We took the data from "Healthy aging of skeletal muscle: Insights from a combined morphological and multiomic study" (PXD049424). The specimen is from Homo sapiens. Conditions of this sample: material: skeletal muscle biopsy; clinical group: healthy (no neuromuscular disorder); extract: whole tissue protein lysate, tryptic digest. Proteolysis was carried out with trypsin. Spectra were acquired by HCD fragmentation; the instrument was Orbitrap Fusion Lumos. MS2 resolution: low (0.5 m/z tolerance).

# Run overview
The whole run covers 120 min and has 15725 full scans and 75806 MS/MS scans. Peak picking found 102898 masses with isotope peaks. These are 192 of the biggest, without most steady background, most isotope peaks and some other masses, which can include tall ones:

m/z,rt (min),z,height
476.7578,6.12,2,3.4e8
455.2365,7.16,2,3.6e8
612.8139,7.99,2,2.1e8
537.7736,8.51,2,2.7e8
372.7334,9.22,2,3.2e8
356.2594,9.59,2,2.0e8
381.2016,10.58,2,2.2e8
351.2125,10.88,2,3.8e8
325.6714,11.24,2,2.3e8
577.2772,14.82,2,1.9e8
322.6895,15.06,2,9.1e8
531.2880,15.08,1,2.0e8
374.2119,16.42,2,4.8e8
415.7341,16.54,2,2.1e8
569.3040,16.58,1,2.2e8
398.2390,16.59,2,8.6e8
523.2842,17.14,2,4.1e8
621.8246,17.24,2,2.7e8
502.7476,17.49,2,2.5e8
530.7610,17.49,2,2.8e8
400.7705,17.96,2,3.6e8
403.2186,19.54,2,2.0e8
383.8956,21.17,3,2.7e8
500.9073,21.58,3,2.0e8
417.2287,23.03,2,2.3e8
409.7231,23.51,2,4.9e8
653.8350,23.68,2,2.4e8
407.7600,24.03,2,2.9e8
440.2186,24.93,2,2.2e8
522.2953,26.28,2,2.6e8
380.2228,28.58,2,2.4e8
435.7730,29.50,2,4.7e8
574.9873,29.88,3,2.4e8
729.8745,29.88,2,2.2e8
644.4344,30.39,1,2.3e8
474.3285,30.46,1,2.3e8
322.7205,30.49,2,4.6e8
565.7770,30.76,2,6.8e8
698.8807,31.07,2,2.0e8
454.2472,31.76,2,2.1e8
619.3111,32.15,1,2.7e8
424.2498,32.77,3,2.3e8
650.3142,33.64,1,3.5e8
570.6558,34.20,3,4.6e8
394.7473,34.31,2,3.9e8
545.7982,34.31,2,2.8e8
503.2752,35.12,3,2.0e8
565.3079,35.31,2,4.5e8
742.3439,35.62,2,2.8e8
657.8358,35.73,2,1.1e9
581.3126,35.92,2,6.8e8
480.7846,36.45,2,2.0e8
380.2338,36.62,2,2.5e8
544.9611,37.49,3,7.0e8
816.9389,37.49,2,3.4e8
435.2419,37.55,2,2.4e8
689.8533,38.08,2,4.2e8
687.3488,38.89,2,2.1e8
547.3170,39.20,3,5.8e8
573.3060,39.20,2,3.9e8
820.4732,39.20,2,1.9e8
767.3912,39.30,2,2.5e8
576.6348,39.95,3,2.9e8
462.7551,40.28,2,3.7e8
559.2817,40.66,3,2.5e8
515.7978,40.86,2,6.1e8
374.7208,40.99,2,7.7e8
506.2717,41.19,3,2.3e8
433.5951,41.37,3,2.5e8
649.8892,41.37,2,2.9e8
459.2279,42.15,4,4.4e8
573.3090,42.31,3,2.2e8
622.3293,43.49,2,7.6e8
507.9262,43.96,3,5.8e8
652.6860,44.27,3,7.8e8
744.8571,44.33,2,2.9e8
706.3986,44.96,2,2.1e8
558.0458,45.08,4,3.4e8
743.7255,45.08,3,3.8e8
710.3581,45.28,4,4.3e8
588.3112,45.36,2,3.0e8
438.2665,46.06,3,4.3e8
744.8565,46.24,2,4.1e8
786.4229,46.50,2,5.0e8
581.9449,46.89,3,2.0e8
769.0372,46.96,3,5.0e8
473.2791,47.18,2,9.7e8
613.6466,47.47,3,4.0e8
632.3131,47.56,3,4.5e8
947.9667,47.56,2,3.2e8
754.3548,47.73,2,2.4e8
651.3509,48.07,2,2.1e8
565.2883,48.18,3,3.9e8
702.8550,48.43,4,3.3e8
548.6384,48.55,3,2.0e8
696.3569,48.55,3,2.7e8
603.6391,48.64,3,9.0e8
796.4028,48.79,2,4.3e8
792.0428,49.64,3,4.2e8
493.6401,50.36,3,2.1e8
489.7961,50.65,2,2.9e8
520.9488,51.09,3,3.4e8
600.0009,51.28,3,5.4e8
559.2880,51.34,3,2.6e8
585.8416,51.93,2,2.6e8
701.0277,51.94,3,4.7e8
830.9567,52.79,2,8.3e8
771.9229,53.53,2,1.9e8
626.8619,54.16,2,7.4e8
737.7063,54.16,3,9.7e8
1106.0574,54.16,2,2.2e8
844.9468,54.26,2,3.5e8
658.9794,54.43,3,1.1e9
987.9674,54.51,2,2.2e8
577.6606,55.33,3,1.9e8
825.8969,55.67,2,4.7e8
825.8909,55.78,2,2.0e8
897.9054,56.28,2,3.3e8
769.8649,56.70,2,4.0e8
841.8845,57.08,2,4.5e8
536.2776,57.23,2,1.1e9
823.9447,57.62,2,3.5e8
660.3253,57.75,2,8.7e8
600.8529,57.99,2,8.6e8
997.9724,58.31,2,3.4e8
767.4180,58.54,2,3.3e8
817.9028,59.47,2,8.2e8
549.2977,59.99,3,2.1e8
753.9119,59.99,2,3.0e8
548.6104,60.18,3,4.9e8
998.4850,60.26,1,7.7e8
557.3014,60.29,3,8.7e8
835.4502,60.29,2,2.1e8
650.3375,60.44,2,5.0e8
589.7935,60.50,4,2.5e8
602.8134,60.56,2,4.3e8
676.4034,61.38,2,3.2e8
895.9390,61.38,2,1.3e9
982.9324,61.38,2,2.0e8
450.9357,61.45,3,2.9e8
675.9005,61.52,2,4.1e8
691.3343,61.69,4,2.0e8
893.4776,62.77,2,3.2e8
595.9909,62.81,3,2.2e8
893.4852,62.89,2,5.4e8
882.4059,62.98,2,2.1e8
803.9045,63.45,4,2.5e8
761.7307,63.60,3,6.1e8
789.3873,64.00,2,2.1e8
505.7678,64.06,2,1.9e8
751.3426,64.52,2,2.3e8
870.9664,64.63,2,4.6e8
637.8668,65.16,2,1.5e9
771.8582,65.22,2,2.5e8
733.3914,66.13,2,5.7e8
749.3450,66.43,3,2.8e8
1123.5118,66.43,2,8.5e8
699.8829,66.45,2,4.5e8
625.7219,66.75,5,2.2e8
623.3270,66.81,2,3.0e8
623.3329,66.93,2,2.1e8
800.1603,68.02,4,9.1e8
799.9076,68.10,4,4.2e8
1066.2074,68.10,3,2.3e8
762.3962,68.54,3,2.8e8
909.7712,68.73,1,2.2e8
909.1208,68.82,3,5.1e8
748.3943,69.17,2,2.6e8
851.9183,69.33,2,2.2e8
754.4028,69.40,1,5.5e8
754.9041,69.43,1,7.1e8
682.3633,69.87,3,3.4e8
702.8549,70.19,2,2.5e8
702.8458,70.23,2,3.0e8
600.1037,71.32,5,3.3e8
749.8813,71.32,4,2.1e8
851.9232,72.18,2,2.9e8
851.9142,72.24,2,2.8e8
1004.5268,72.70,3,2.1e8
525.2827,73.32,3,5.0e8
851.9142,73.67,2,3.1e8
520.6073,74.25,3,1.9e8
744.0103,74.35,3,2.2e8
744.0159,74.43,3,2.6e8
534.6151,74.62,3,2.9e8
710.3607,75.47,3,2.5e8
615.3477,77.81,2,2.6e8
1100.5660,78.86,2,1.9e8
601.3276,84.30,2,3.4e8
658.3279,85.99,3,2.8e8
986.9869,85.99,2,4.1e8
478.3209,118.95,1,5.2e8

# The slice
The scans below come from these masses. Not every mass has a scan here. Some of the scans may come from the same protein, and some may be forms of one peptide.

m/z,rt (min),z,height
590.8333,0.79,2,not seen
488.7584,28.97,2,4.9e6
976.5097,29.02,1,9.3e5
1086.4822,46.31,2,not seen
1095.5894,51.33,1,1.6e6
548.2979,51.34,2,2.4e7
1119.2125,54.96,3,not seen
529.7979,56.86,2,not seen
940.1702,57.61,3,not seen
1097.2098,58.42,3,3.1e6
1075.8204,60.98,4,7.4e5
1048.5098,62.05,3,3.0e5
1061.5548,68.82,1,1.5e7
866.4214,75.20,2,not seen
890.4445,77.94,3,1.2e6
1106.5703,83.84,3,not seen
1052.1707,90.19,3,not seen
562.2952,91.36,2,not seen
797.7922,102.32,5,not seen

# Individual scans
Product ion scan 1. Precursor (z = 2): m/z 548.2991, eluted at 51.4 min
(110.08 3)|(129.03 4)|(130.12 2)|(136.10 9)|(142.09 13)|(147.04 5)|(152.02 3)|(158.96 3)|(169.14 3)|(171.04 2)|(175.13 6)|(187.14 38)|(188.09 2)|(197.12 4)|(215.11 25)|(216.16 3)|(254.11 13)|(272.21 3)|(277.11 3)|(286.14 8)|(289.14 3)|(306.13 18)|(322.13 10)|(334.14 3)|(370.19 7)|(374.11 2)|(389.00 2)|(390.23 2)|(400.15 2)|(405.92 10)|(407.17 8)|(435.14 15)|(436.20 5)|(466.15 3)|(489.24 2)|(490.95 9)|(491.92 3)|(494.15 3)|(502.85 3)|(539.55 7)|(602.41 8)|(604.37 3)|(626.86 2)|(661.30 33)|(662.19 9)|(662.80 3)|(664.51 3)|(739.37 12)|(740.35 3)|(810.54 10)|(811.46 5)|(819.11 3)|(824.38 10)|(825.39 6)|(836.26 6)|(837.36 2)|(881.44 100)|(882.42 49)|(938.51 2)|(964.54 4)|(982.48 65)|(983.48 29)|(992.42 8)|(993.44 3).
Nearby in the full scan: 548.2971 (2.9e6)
Fragment ions: y1 175.13, y2 306.13, y5 661.30, y6 824.38, y7 881.44, y8 982.48, b2 215.11, b3 272.21, y2-NH3 289.14, y5-H2O^2 322.13, y8-H2O 964.54, b2-H2O 197.12, b3-H2O 254.11, a2 187.14, y3 or b4 435.14, immonium Y 136.10, y5 iso1 662.19, y6 iso1 825.39, y7 iso1 882.42, y8 iso1 983.48
Proposed sequence: ITGYLLEMR
Certainty: 0.99

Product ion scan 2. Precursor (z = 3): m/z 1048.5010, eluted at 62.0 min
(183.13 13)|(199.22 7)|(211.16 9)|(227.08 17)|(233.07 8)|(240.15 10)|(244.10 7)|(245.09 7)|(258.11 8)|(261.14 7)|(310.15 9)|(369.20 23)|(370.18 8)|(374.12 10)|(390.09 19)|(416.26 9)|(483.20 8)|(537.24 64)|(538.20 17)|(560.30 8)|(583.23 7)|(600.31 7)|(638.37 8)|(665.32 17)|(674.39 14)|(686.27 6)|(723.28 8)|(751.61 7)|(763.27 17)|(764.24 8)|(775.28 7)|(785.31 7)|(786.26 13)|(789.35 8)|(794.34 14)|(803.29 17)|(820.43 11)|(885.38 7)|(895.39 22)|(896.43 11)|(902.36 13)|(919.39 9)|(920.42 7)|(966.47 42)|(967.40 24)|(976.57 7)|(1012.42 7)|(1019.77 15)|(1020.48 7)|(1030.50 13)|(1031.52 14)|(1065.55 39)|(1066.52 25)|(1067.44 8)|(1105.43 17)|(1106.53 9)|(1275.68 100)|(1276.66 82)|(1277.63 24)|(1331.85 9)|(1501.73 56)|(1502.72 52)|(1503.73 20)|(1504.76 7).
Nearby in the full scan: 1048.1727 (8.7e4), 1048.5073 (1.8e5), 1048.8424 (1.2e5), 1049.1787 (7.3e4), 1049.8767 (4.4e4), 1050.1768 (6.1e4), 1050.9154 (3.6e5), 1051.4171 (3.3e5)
Fragment ions: y3 369.20, y5 537.24, y6 665.32, y7 794.34, y8 895.39, y9 966.47, y10 1065.55, y12 1275.68, y12^2 638.37, y14 1501.73, y14^2 751.61, y18^2 1019.77, b3 258.11, b6 600.31, b7 763.27, b8 820.43, b9 919.39, b10 976.57, b11 1105.43, b3-H2O 240.15, b6-NH3 583.23, b8-NH3 803.29, b9-NH3 902.36, b19-H2O^2 1030.50, y3 iso1 370.18, y5 iso1 538.20, b7 iso1 764.24, y8 iso1 896.43, y9 iso1 967.40, y10 iso1 1066.52, b11 iso1 1106.53, y12 iso1 1276.66, y14 iso1 1502.72
Proposed sequence: VSAVNEYGVGEPYEM[+15.9949]PEPIVATEQPAPPR with an M+1 precursor
Certainty: 0.65

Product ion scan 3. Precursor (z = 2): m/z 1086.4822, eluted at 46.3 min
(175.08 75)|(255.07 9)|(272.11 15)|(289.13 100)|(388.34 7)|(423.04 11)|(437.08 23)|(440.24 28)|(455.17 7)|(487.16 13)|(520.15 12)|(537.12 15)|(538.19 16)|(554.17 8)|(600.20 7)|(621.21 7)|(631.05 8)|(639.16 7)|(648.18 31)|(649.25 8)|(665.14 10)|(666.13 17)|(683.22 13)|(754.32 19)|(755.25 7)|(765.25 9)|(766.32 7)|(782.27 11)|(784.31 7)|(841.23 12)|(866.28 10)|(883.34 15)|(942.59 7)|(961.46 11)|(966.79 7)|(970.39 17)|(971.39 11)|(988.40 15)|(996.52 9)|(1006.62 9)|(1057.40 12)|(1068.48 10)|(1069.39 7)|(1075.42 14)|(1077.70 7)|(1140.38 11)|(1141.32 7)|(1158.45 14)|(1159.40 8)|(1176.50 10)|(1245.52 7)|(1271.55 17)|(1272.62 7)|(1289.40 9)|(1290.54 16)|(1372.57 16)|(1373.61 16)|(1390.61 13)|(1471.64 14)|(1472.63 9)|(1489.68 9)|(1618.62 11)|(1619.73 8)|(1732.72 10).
Fragment ions: y1 175.08, y2 289.13, y3 440.24, y4 554.17, y5 683.22, y6 782.27, y7 883.34, y8 996.52, b4 437.08, b5 538.19, b6 639.16, b7 754.32, b8 841.23, b9 988.40, b10 1075.42, b11 1176.50, b13 1390.61, b14 1489.68, b15 1618.62, b16 1732.72, b17^2 942.59, y3-NH3 423.04, y4-NH3 537.12, y5-H2O 665.14, y6-NH3 765.25, y7-NH3 866.28, b5-H2O 520.15, b6-H2O 621.21, b9-H2O 970.39, b10-H2O 1057.40, b11-H2O 1158.45, b12-H2O 1271.55, b13-H2O 1372.57, b14-H2O 1471.64, a3 or y2-NH3 272.11, y5-NH3 or y11^2 666.13, b7 iso1 755.25, b9-H2O iso1 971.39, b11-H2O iso1 1159.40, b12-H2O iso1 1272.62, b14-H2O iso1 1472.63, b15 iso1 1619.73
Proposed sequence: ADIHTTDSFSTLTVENC[+47.9847]NR
Certainty: 0.90

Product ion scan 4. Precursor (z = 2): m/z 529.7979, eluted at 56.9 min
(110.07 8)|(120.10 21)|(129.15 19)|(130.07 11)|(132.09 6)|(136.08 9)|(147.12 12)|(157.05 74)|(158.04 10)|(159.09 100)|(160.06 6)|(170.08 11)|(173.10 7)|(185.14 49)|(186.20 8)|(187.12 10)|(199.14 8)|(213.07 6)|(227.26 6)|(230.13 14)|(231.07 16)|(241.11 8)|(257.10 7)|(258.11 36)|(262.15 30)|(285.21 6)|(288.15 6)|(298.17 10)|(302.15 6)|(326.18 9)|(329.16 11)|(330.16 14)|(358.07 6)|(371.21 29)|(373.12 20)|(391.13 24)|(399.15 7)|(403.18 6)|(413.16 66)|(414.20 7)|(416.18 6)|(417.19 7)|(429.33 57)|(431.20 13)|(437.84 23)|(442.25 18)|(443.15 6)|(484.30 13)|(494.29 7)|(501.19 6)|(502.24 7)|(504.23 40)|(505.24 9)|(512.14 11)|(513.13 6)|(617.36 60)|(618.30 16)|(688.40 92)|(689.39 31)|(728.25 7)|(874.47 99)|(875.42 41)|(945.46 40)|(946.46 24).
Fragment ions: y1 147.12, y2 262.15, y3 391.13, y4 504.23, y5 617.36, y6 688.40, y7 874.47, y7^2 437.84, y8 945.46, b2 185.14, b3 371.21, b4 442.25, y1-H2O 129.15, y3-H2O 373.12, a2 157.05, immonium W 159.09, b4 iso1 443.15, y4 iso1 505.24, y5 iso1 618.30, y6 iso1 689.39, y7 iso1 875.42, y8 iso1 946.46
Proposed sequence: LAWALIEDK
Certainty: 0.99

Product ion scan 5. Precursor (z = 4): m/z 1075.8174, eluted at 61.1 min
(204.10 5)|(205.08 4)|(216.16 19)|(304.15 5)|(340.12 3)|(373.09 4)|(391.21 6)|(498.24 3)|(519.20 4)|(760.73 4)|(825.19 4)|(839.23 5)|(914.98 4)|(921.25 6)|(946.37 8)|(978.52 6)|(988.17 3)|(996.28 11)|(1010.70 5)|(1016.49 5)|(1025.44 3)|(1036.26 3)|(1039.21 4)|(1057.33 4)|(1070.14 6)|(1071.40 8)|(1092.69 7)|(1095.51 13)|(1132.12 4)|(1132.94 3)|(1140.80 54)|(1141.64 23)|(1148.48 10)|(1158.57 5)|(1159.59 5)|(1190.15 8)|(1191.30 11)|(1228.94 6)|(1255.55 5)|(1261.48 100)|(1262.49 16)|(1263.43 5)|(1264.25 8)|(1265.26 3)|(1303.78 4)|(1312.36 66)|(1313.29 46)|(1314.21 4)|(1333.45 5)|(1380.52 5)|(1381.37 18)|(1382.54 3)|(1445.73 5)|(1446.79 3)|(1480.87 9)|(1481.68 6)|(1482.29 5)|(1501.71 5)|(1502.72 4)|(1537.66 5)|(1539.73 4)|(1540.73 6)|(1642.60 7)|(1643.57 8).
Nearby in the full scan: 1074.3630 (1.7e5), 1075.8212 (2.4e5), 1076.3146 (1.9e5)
Fragment ions: y21^2 1140.80, y22^2 1190.15, y24^2 1312.36, y27^2 1480.87, y30^2 1642.60, y33^3 1191.30, y35^3 1261.48, b3 304.15, b4 391.21, b5 519.20, b10 1016.49, b15 1539.73, b19^2 1010.70, b11-H2O or y30^3 1095.51
Proposed sequence: FGVSKPLESAPIIAEHPFVPPSAPTRPEVYHVSANAMSIR with an M+1 precursor
Certainty: 0.80
Not ruled out: FGVSKPLESAPIIAEHPFVPPSAPTRPEVYHVSAN[+0.9840]AMSIR (confidence 0.10)

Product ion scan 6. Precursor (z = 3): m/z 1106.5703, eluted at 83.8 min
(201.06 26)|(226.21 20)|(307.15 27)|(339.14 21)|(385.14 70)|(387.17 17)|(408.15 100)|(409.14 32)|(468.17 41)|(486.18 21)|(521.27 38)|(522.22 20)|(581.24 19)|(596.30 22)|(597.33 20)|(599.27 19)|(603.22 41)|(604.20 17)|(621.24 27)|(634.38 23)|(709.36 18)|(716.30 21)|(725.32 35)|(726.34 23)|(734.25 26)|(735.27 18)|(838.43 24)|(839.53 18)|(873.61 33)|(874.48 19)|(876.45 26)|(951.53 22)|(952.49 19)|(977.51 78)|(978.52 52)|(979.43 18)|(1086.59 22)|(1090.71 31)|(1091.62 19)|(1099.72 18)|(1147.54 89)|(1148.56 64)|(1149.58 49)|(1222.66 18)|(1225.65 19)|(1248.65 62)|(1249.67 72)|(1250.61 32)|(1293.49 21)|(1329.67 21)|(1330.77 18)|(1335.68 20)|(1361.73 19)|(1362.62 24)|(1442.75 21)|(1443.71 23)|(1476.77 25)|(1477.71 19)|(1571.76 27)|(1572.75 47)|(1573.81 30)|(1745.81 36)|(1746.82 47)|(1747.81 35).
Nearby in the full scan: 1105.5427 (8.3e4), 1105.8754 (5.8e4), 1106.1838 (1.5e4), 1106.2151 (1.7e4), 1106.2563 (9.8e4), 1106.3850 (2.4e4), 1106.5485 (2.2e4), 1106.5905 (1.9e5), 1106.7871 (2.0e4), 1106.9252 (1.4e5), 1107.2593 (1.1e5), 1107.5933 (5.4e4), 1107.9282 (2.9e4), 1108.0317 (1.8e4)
Fragment ions: y2 307.15, y3 408.15, y4 521.27, y5 634.38, y7 876.45, y8 977.51, y9 1090.71, y10 1147.54, y11 1248.65, y12 1361.73, y13 1476.77, y16 1745.81, y16^2 873.61, b2 201.06, b6 621.24, b7 734.25, b12 1329.67, b13 1442.75, b14 1571.76, b6-H2O 603.22, b7-H2O 716.30, b10-H2O 1086.59, y3 iso1 409.14, b6-H2O iso1 604.20, y9 iso1 1091.62, y10 iso1 1148.56, b12 iso1 1330.77, b13 iso1 1443.71, y13 iso1 1477.71, y16 iso1 1746.82
Proposed sequence: EAFSSVIIKEPQIEPTADLTGITNQLITC[+57.0215]K with an M+1 precursor
Certainty: 0.40
Not ruled out: EAFSSVIIKEPQ[+0.9840]IEPTADLTGITNQLITC[+57.0215]K (confidence 0.35)

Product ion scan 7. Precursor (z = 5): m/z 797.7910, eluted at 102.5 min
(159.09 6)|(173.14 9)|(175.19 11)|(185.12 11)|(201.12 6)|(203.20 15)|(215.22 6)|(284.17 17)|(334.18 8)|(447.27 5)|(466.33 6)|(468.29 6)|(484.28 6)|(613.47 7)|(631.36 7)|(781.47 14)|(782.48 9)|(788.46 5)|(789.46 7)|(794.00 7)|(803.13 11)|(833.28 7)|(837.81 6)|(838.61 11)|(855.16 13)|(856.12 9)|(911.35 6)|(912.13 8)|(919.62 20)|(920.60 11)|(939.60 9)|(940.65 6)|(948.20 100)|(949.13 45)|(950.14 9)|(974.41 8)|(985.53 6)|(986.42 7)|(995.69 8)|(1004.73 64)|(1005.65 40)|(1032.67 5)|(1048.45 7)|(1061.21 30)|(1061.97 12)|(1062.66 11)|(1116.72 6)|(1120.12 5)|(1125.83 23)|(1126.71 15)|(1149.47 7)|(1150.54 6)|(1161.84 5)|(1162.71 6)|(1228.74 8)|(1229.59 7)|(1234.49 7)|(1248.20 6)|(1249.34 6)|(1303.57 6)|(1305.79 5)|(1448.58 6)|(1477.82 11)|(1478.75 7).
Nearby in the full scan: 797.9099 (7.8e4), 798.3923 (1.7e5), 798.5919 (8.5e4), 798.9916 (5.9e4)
Fragment ions: y2 284.17, y12 1448.58, y13^2 781.47, y14^2 837.81, y15^2 919.62, y16^2 948.20, y17^2 1004.73, y18^2 1061.21, y19^2 1125.83, y22^2 1248.20, y23^2 1305.79, b2 203.20, b6 631.36, b9 1032.67, b15^2 803.13, y17-H2O^2 995.69, y19-H2O^2 1116.72, b2-H2O 185.12, b5-H2O 484.28, b6-H2O 613.47, a2 175.19, a7 789.46, immonium W 159.09
Proposed sequence: TTVSLEWSKPVFDGGMEIIGYIIEM[+15.9949]CKADLGDWHK
Certainty: 0.98

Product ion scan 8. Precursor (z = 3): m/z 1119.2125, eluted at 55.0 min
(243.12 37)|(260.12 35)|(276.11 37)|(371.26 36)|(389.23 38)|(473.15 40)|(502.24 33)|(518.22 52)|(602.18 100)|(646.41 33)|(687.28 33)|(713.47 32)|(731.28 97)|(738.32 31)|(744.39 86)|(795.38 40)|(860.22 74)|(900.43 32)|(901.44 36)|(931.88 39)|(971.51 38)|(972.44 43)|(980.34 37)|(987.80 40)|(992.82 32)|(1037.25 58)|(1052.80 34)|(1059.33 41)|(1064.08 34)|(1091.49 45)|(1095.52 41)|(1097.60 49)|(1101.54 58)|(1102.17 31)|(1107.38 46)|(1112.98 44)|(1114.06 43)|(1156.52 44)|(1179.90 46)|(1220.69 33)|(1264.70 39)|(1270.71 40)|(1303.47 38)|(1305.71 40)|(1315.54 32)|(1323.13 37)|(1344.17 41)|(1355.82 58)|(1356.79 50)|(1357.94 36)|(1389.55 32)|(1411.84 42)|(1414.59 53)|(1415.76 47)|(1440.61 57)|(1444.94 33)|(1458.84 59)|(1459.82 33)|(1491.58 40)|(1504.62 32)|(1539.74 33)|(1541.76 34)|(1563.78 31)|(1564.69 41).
Fragment ions: y7 687.28, y8 744.39, y10 900.43, y11 971.51, y13 1156.52, y27^2 1411.84, b2 276.11, b6 646.41, p-H2O^3 1112.98
Proposed sequence: FKVTGLTEGNEYEFHVM[+15.9949]AENAAGVGPASGISR with an M+1 precursor
Certainty: 0.85

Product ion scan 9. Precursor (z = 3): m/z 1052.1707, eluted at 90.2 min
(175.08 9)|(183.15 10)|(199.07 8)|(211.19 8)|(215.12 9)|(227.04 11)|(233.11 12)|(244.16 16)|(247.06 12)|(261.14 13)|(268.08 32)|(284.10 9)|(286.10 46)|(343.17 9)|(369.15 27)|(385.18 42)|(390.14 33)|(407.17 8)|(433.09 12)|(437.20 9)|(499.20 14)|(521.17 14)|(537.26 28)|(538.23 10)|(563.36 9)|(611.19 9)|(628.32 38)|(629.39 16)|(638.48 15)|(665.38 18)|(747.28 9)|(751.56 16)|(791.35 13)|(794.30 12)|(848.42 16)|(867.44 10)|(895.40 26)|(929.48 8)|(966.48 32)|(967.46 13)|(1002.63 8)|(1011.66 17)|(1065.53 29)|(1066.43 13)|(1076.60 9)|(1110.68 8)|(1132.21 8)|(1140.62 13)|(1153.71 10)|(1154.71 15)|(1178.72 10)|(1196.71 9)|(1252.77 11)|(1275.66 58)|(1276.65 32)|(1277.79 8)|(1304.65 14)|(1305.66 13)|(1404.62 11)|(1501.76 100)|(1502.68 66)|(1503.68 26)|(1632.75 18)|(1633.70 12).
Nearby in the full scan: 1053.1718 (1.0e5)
Fragment ions: y1 175.08, y3 369.15, y5 537.26, y6 665.38, y7 794.30, y8 895.40, y9 966.48, y10 1065.53, y11 1178.72, y12 1275.66, y12^2 638.48, y13 1404.62, y14 1501.76, y14^2 751.56, y15 1632.75, y18^2 1011.66, b2 215.12, b3 286.10, b4 385.18, b5 499.20, b6 628.32, b7 791.35, b8 848.42, y18-H2O^2 1002.63, b3-H2O 268.08, b6-NH3 611.19, b9-H2O 929.48, y5 iso1 538.23, b6 iso1 629.39, y9 iso1 967.46, y10 iso1 1066.43, y12 iso1 1276.65, y14 iso1 1502.68, y15 iso1 1633.70
Proposed sequence: [+27.9949]-VSAVNEYGVGEPYEMPEPIVATEQPAPPR
Certainty: 0.90

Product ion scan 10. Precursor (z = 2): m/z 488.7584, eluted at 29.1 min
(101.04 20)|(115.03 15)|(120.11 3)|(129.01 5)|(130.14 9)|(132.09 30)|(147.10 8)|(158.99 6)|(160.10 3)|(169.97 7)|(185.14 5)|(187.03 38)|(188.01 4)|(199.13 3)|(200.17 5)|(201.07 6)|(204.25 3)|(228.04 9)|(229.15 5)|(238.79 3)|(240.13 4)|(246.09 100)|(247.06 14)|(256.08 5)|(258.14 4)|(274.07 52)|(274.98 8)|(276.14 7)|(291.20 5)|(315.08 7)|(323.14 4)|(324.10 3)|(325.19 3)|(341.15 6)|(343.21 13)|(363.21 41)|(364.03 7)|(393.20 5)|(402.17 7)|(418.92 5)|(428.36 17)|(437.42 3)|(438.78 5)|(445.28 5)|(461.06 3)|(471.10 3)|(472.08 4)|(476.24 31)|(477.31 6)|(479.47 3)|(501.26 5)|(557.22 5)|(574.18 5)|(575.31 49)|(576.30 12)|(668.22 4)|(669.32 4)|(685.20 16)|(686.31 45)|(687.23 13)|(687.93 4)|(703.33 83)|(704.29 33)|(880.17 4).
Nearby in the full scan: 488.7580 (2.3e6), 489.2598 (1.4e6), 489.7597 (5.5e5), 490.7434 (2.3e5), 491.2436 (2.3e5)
Fragment ions: y1 147.10, y2 276.14, y3 363.21, y4 476.24, y5 575.31, y6 703.33, b2 274.07, b3 402.17, b4 501.26, y1-NH3 130.14, y2-H2O 258.14, y5-H2O 557.22, y6-NH3 686.31, y6-H2O^2 343.21, b2-H2O 256.08, a2 246.09, immonium W 158.99, y3 iso1 364.03, y4 iso1 477.31, y5 iso1 576.30, y6-NH3 iso1 687.23, y6 iso1 704.29
Proposed sequence: SWQVISEK
Certainty: 0.99

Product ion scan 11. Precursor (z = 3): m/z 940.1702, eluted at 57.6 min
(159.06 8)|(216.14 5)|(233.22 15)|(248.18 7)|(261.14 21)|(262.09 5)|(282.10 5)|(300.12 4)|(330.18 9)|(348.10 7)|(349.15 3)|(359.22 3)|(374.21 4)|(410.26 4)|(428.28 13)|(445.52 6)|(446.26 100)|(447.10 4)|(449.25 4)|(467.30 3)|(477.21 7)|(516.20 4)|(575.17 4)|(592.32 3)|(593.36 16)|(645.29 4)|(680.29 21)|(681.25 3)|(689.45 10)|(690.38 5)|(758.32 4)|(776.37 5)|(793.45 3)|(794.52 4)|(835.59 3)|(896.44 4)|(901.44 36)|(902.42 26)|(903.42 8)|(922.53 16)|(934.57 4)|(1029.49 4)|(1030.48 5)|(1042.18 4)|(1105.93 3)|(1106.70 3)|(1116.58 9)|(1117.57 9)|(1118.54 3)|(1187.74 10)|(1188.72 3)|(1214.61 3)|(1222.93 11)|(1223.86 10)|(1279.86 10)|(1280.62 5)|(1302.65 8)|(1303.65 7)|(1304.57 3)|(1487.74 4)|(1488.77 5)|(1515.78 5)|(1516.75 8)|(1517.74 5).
Fragment ions: y9 1030.48, y19^2 1042.18, y21^2 1187.74, y23^2 1279.86, b2 261.14, b3 374.21, b7 793.45, b14 1515.78, b14^2 758.32, b4-NH3 428.28, b7-NH3 776.37, b9-NH3 1029.49, a2 233.22, y19-H2O^3 or y19-NH3^3 689.45, b22^2 or y22^2 1222.93, immonium W 159.06
Proposed sequence: LFIAYQGRPTPTAVWSKPDSN[+0.9840]LSLR
Certainty: 0.40
Not ruled out: LFIAYQGR[+0.9840]PTPTAVWSKPDSNLSLR (confidence 0.20); LFIAYQ[+0.9840]GRPTPTAVWSKPDSNLSLR (confidence 0.10); LFIAYQGRPTPTAVWSKPDSNLSLR[+0.9840] (confidence 0.05)

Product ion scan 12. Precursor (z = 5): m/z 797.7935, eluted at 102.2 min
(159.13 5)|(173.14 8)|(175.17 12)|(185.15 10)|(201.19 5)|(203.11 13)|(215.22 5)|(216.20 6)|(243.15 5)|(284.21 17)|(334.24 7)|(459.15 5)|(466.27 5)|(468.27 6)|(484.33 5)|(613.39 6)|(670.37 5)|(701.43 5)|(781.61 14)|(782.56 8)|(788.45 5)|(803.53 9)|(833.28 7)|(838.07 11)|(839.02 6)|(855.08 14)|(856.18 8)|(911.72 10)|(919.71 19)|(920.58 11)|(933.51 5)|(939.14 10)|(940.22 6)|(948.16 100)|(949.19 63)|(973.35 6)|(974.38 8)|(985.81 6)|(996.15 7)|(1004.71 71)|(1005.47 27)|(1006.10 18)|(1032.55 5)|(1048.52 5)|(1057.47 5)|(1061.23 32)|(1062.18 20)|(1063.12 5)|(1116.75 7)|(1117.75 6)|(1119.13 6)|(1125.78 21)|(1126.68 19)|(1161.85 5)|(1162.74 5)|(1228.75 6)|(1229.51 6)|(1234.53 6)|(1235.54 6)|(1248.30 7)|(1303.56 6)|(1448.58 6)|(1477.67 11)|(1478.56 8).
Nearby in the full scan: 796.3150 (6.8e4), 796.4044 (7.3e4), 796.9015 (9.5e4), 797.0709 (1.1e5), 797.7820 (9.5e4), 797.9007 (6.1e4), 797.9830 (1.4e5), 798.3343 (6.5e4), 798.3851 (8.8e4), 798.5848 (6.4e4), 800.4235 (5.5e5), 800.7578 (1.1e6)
Same precursor as scan 7 and at about the same time. Shared peaks include scan 7's y12, y13^2, y14^2, y16^2, y17^2, y18^2, y19^2 and y22^2.
Fragment ions: y2 284.21, y12 1448.58, y13^2 781.61, y14^2 838.07, y16^2 948.16, y17^2 1004.71, y18^2 1061.23, y19^2 1125.78, y22^2 1248.30, y26^2 1477.67, b2 203.11, b9 1032.55, b2-H2O 185.15, b5-H2O 484.33, b6-H2O 613.39, a2 175.17, y15^2 or y24^3 919.71, immonium W 159.13
Proposed sequence: TTVSLEWSKPVFDGGMEIIGYIIEM[+15.9949]CKADLGDWHK
Certainty: 0.90

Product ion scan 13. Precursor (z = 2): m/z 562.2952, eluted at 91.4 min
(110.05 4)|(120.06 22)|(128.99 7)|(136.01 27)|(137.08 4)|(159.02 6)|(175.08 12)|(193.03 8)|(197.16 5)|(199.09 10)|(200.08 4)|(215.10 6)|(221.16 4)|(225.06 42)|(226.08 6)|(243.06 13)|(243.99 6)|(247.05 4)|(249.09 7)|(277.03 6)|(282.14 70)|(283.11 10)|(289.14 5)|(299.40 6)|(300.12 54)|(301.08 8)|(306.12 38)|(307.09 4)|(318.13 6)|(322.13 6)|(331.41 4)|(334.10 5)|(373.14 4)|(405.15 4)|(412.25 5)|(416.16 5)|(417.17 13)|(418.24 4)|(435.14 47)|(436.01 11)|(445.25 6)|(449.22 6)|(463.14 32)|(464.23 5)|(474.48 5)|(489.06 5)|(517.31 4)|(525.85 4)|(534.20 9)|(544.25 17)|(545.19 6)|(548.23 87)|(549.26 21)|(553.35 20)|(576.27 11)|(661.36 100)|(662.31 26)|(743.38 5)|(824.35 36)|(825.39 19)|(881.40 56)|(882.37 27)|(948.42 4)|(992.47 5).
Compared with scan 1, this peptide measures about 27.99 Da heavier. Shared peaks include that scan's y1, y2, y5, y6 and y7. Moved by the same mass: scan 1's b2 to 243.06, b3 to 300.12.
Fragment ions: y1 175.08, y2 306.12, y3 435.14, y4 548.23, y5 661.36, y6 824.35, y7 881.40, b2 243.06, b3 300.12, b4 463.14, b5 576.27, y2-NH3 289.14, y3-H2O 417.17, b2-H2O 225.06, b3-H2O 282.14, b4-H2O 445.25, a2 215.10, p-H2O^2 553.35, immonium Y 136.01, y3-H2O iso1 418.24, y3 iso1 436.01, b4 iso1 464.23, y4 iso1 549.26, y5 iso1 662.31, y6 iso1 825.39, y7 iso1 882.37
Proposed sequence: [+27.9949]-ITGYLLEMR
Certainty: 0.85

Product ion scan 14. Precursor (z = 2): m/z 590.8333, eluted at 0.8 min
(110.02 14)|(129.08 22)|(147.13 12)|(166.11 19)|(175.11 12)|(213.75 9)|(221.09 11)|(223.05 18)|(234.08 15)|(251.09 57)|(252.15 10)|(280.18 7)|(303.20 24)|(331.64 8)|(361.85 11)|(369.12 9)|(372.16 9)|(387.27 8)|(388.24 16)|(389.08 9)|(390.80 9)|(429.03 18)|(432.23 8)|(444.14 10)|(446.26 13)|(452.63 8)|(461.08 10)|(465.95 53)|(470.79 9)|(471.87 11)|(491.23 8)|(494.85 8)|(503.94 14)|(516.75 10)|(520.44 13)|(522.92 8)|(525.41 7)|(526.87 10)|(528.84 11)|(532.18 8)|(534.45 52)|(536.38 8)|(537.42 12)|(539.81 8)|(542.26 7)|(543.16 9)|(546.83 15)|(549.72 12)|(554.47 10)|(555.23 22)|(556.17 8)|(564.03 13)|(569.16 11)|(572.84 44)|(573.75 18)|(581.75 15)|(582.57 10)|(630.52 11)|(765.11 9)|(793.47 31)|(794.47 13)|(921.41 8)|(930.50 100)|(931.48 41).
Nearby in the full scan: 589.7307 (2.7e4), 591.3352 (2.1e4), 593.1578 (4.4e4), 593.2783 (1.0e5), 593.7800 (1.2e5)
Fragment ions: y1 175.11, y2 303.20, y3 432.23, y5 630.52, y6 793.47, y7 930.50, y7^2 465.95, y8^2 534.45, b2 251.09, b3 388.24, y8-H2O^2 525.41, b8-H2O^2 494.85, a2 223.05, p-H2O^2 581.75, immonium H 110.02, y6 iso1 794.47, y7 iso1 931.48
Proposed sequence: IHHYVVEKR
Certainty: 0.99

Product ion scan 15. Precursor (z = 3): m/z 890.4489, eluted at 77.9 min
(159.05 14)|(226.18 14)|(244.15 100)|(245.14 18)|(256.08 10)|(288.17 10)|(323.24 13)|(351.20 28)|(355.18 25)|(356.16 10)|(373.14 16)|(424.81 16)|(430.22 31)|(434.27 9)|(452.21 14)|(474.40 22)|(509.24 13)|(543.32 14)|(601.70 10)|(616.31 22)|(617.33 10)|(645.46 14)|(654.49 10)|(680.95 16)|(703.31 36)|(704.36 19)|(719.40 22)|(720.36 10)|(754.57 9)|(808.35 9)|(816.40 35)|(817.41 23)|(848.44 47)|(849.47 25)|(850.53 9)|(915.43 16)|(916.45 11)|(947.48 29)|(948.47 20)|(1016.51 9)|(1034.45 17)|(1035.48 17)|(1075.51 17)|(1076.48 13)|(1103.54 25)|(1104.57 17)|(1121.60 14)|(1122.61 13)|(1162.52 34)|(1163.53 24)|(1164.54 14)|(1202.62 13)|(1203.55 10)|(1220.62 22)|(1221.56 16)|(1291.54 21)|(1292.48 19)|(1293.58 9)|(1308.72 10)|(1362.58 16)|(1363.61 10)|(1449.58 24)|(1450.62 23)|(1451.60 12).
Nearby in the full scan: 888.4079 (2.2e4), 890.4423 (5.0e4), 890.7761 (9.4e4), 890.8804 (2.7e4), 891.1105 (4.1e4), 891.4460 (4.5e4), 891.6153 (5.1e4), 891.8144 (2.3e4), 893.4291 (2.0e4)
Fragment ions: y2 244.15, y3 373.14, y4 430.22, y5 616.31, y6 703.31, y7 816.40, y8 915.43, y9 1075.51, y10 1162.52, y11 1291.54, y12 1362.58, y13 1449.58, b4 351.20, b5 452.21, b6 509.24, b8 719.40, b9 848.44, b10 947.48, b11 1034.45, b12 1121.60, b13 1220.62, b14^2 654.49, b16^2 754.57, y2-H2O 226.18, y3-H2O 355.18, b5-H2O 434.27, b11-H2O 1016.51, b12-H2O 1103.54, b13-H2O 1202.62, b14-H2O^2 645.46, b15-H2O^2 680.95, immonium W 159.05, y5 iso1 617.33, y6 iso1 704.36, b8 iso1 720.36, y7 iso1 817.41, b9 iso1 849.47, y8 iso1 916.45, b10 iso1 948.47, y9 iso1 1076.48, b12-H2O iso1 1104.57, y10 iso1 1163.53, b13-H2O iso1 1203.55, b13 iso1 1221.56, y11 iso1 1292.48, y12 iso1 1363.61, y13 iso1 1450.62
Proposed sequence: PGPVTGPIEVSSVSAESC[+57.0215]VLSWGEPK
Certainty: 0.90

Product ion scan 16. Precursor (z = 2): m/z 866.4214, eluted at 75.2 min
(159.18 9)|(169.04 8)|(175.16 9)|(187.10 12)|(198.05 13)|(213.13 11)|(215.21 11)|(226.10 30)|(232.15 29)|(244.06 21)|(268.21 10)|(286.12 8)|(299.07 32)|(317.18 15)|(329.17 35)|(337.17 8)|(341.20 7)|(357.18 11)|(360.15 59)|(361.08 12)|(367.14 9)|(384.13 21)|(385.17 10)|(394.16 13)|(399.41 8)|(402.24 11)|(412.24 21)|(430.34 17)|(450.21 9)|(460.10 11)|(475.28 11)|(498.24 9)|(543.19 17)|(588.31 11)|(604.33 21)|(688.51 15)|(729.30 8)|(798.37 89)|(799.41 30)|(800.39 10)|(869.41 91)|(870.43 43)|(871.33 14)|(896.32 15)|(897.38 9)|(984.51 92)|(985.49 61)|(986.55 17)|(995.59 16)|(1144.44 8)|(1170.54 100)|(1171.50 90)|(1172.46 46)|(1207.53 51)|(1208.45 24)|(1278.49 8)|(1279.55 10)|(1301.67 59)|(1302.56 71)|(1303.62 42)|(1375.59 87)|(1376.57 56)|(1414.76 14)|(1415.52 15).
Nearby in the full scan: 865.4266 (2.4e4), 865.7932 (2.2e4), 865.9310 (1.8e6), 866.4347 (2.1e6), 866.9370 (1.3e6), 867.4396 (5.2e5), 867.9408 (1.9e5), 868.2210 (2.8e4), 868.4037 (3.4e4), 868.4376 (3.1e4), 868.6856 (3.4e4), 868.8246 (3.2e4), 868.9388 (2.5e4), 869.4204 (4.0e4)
Fragment ions: none made
Proposed sequence: unassigned

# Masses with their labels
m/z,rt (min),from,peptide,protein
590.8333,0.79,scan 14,IHHYVVEKR,TTN
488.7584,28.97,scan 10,SWQVISEK,TTN
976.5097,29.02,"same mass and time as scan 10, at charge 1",SWQVISEK,TTN
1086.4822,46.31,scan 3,ADIHTTDSFSTLTVENC[+47.9847]NR,TTN
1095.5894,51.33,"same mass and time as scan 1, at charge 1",ITGYLLEMR,TTN
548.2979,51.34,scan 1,ITGYLLEMR,TTN
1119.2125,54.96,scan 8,FKVTGLTEGNEYEFHVM[+15.9949]AENAAGVGPASGISR with an M+1 precursor,TTN
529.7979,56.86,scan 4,LAWALIEDK,TTN
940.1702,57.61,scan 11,LFIAYQGRPTPTAVWSKPDSN[+0.9840]LSLR (only a guess),"TTN, if the peptide is right"
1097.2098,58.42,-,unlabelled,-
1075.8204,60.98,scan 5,FGVSKPLESAPIIAEHPFVPPSAPTRPEVYHVSANAMSIR with an M+1 precursor (uncertain),TTN
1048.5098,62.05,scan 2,VSAVNEYGVGEPYEM[+15.9949]PEPIVATEQPAPPR with an M+1 precursor (uncertain),"TTN, if the peptide is right"
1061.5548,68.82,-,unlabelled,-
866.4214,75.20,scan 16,unlabelled,-
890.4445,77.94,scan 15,PGPVTGPIEVSSVSAESC[+57.0215]VLSWGEPK,TTN
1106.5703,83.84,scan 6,EAFSSVIIKEPQIEPTADLTGITNQLITC[+57.0215]K with an M+1 precursor (only a guess),"TTN, if the peptide is right"
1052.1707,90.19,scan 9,[+27.9949]-VSAVNEYGVGEPYEMPEPIVATEQPAPPR,TTN
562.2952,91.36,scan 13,[+27.9949]-ITGYLLEMR,TTN
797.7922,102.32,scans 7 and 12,TTVSLEWSKPVFDGGMEIIGYIIEM[+15.9949]CKADLGDWHK,TTN

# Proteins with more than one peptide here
- Scans 1, 3, 4, 5, 7, 8, 9, 10, 12, 13, 14 and 15: 10 peptides of Titin (TTN, Q8WZ42). These scans cover residues 29024-29032, 29139-29170, 29195-29229, 29329-29347, 29407-29415, 29421-29428, 29449-29477, 29504-29512, 29668-29693 and 29748-29787 of its 34350 residues. Scans 2, 6 and 11 may belong here too.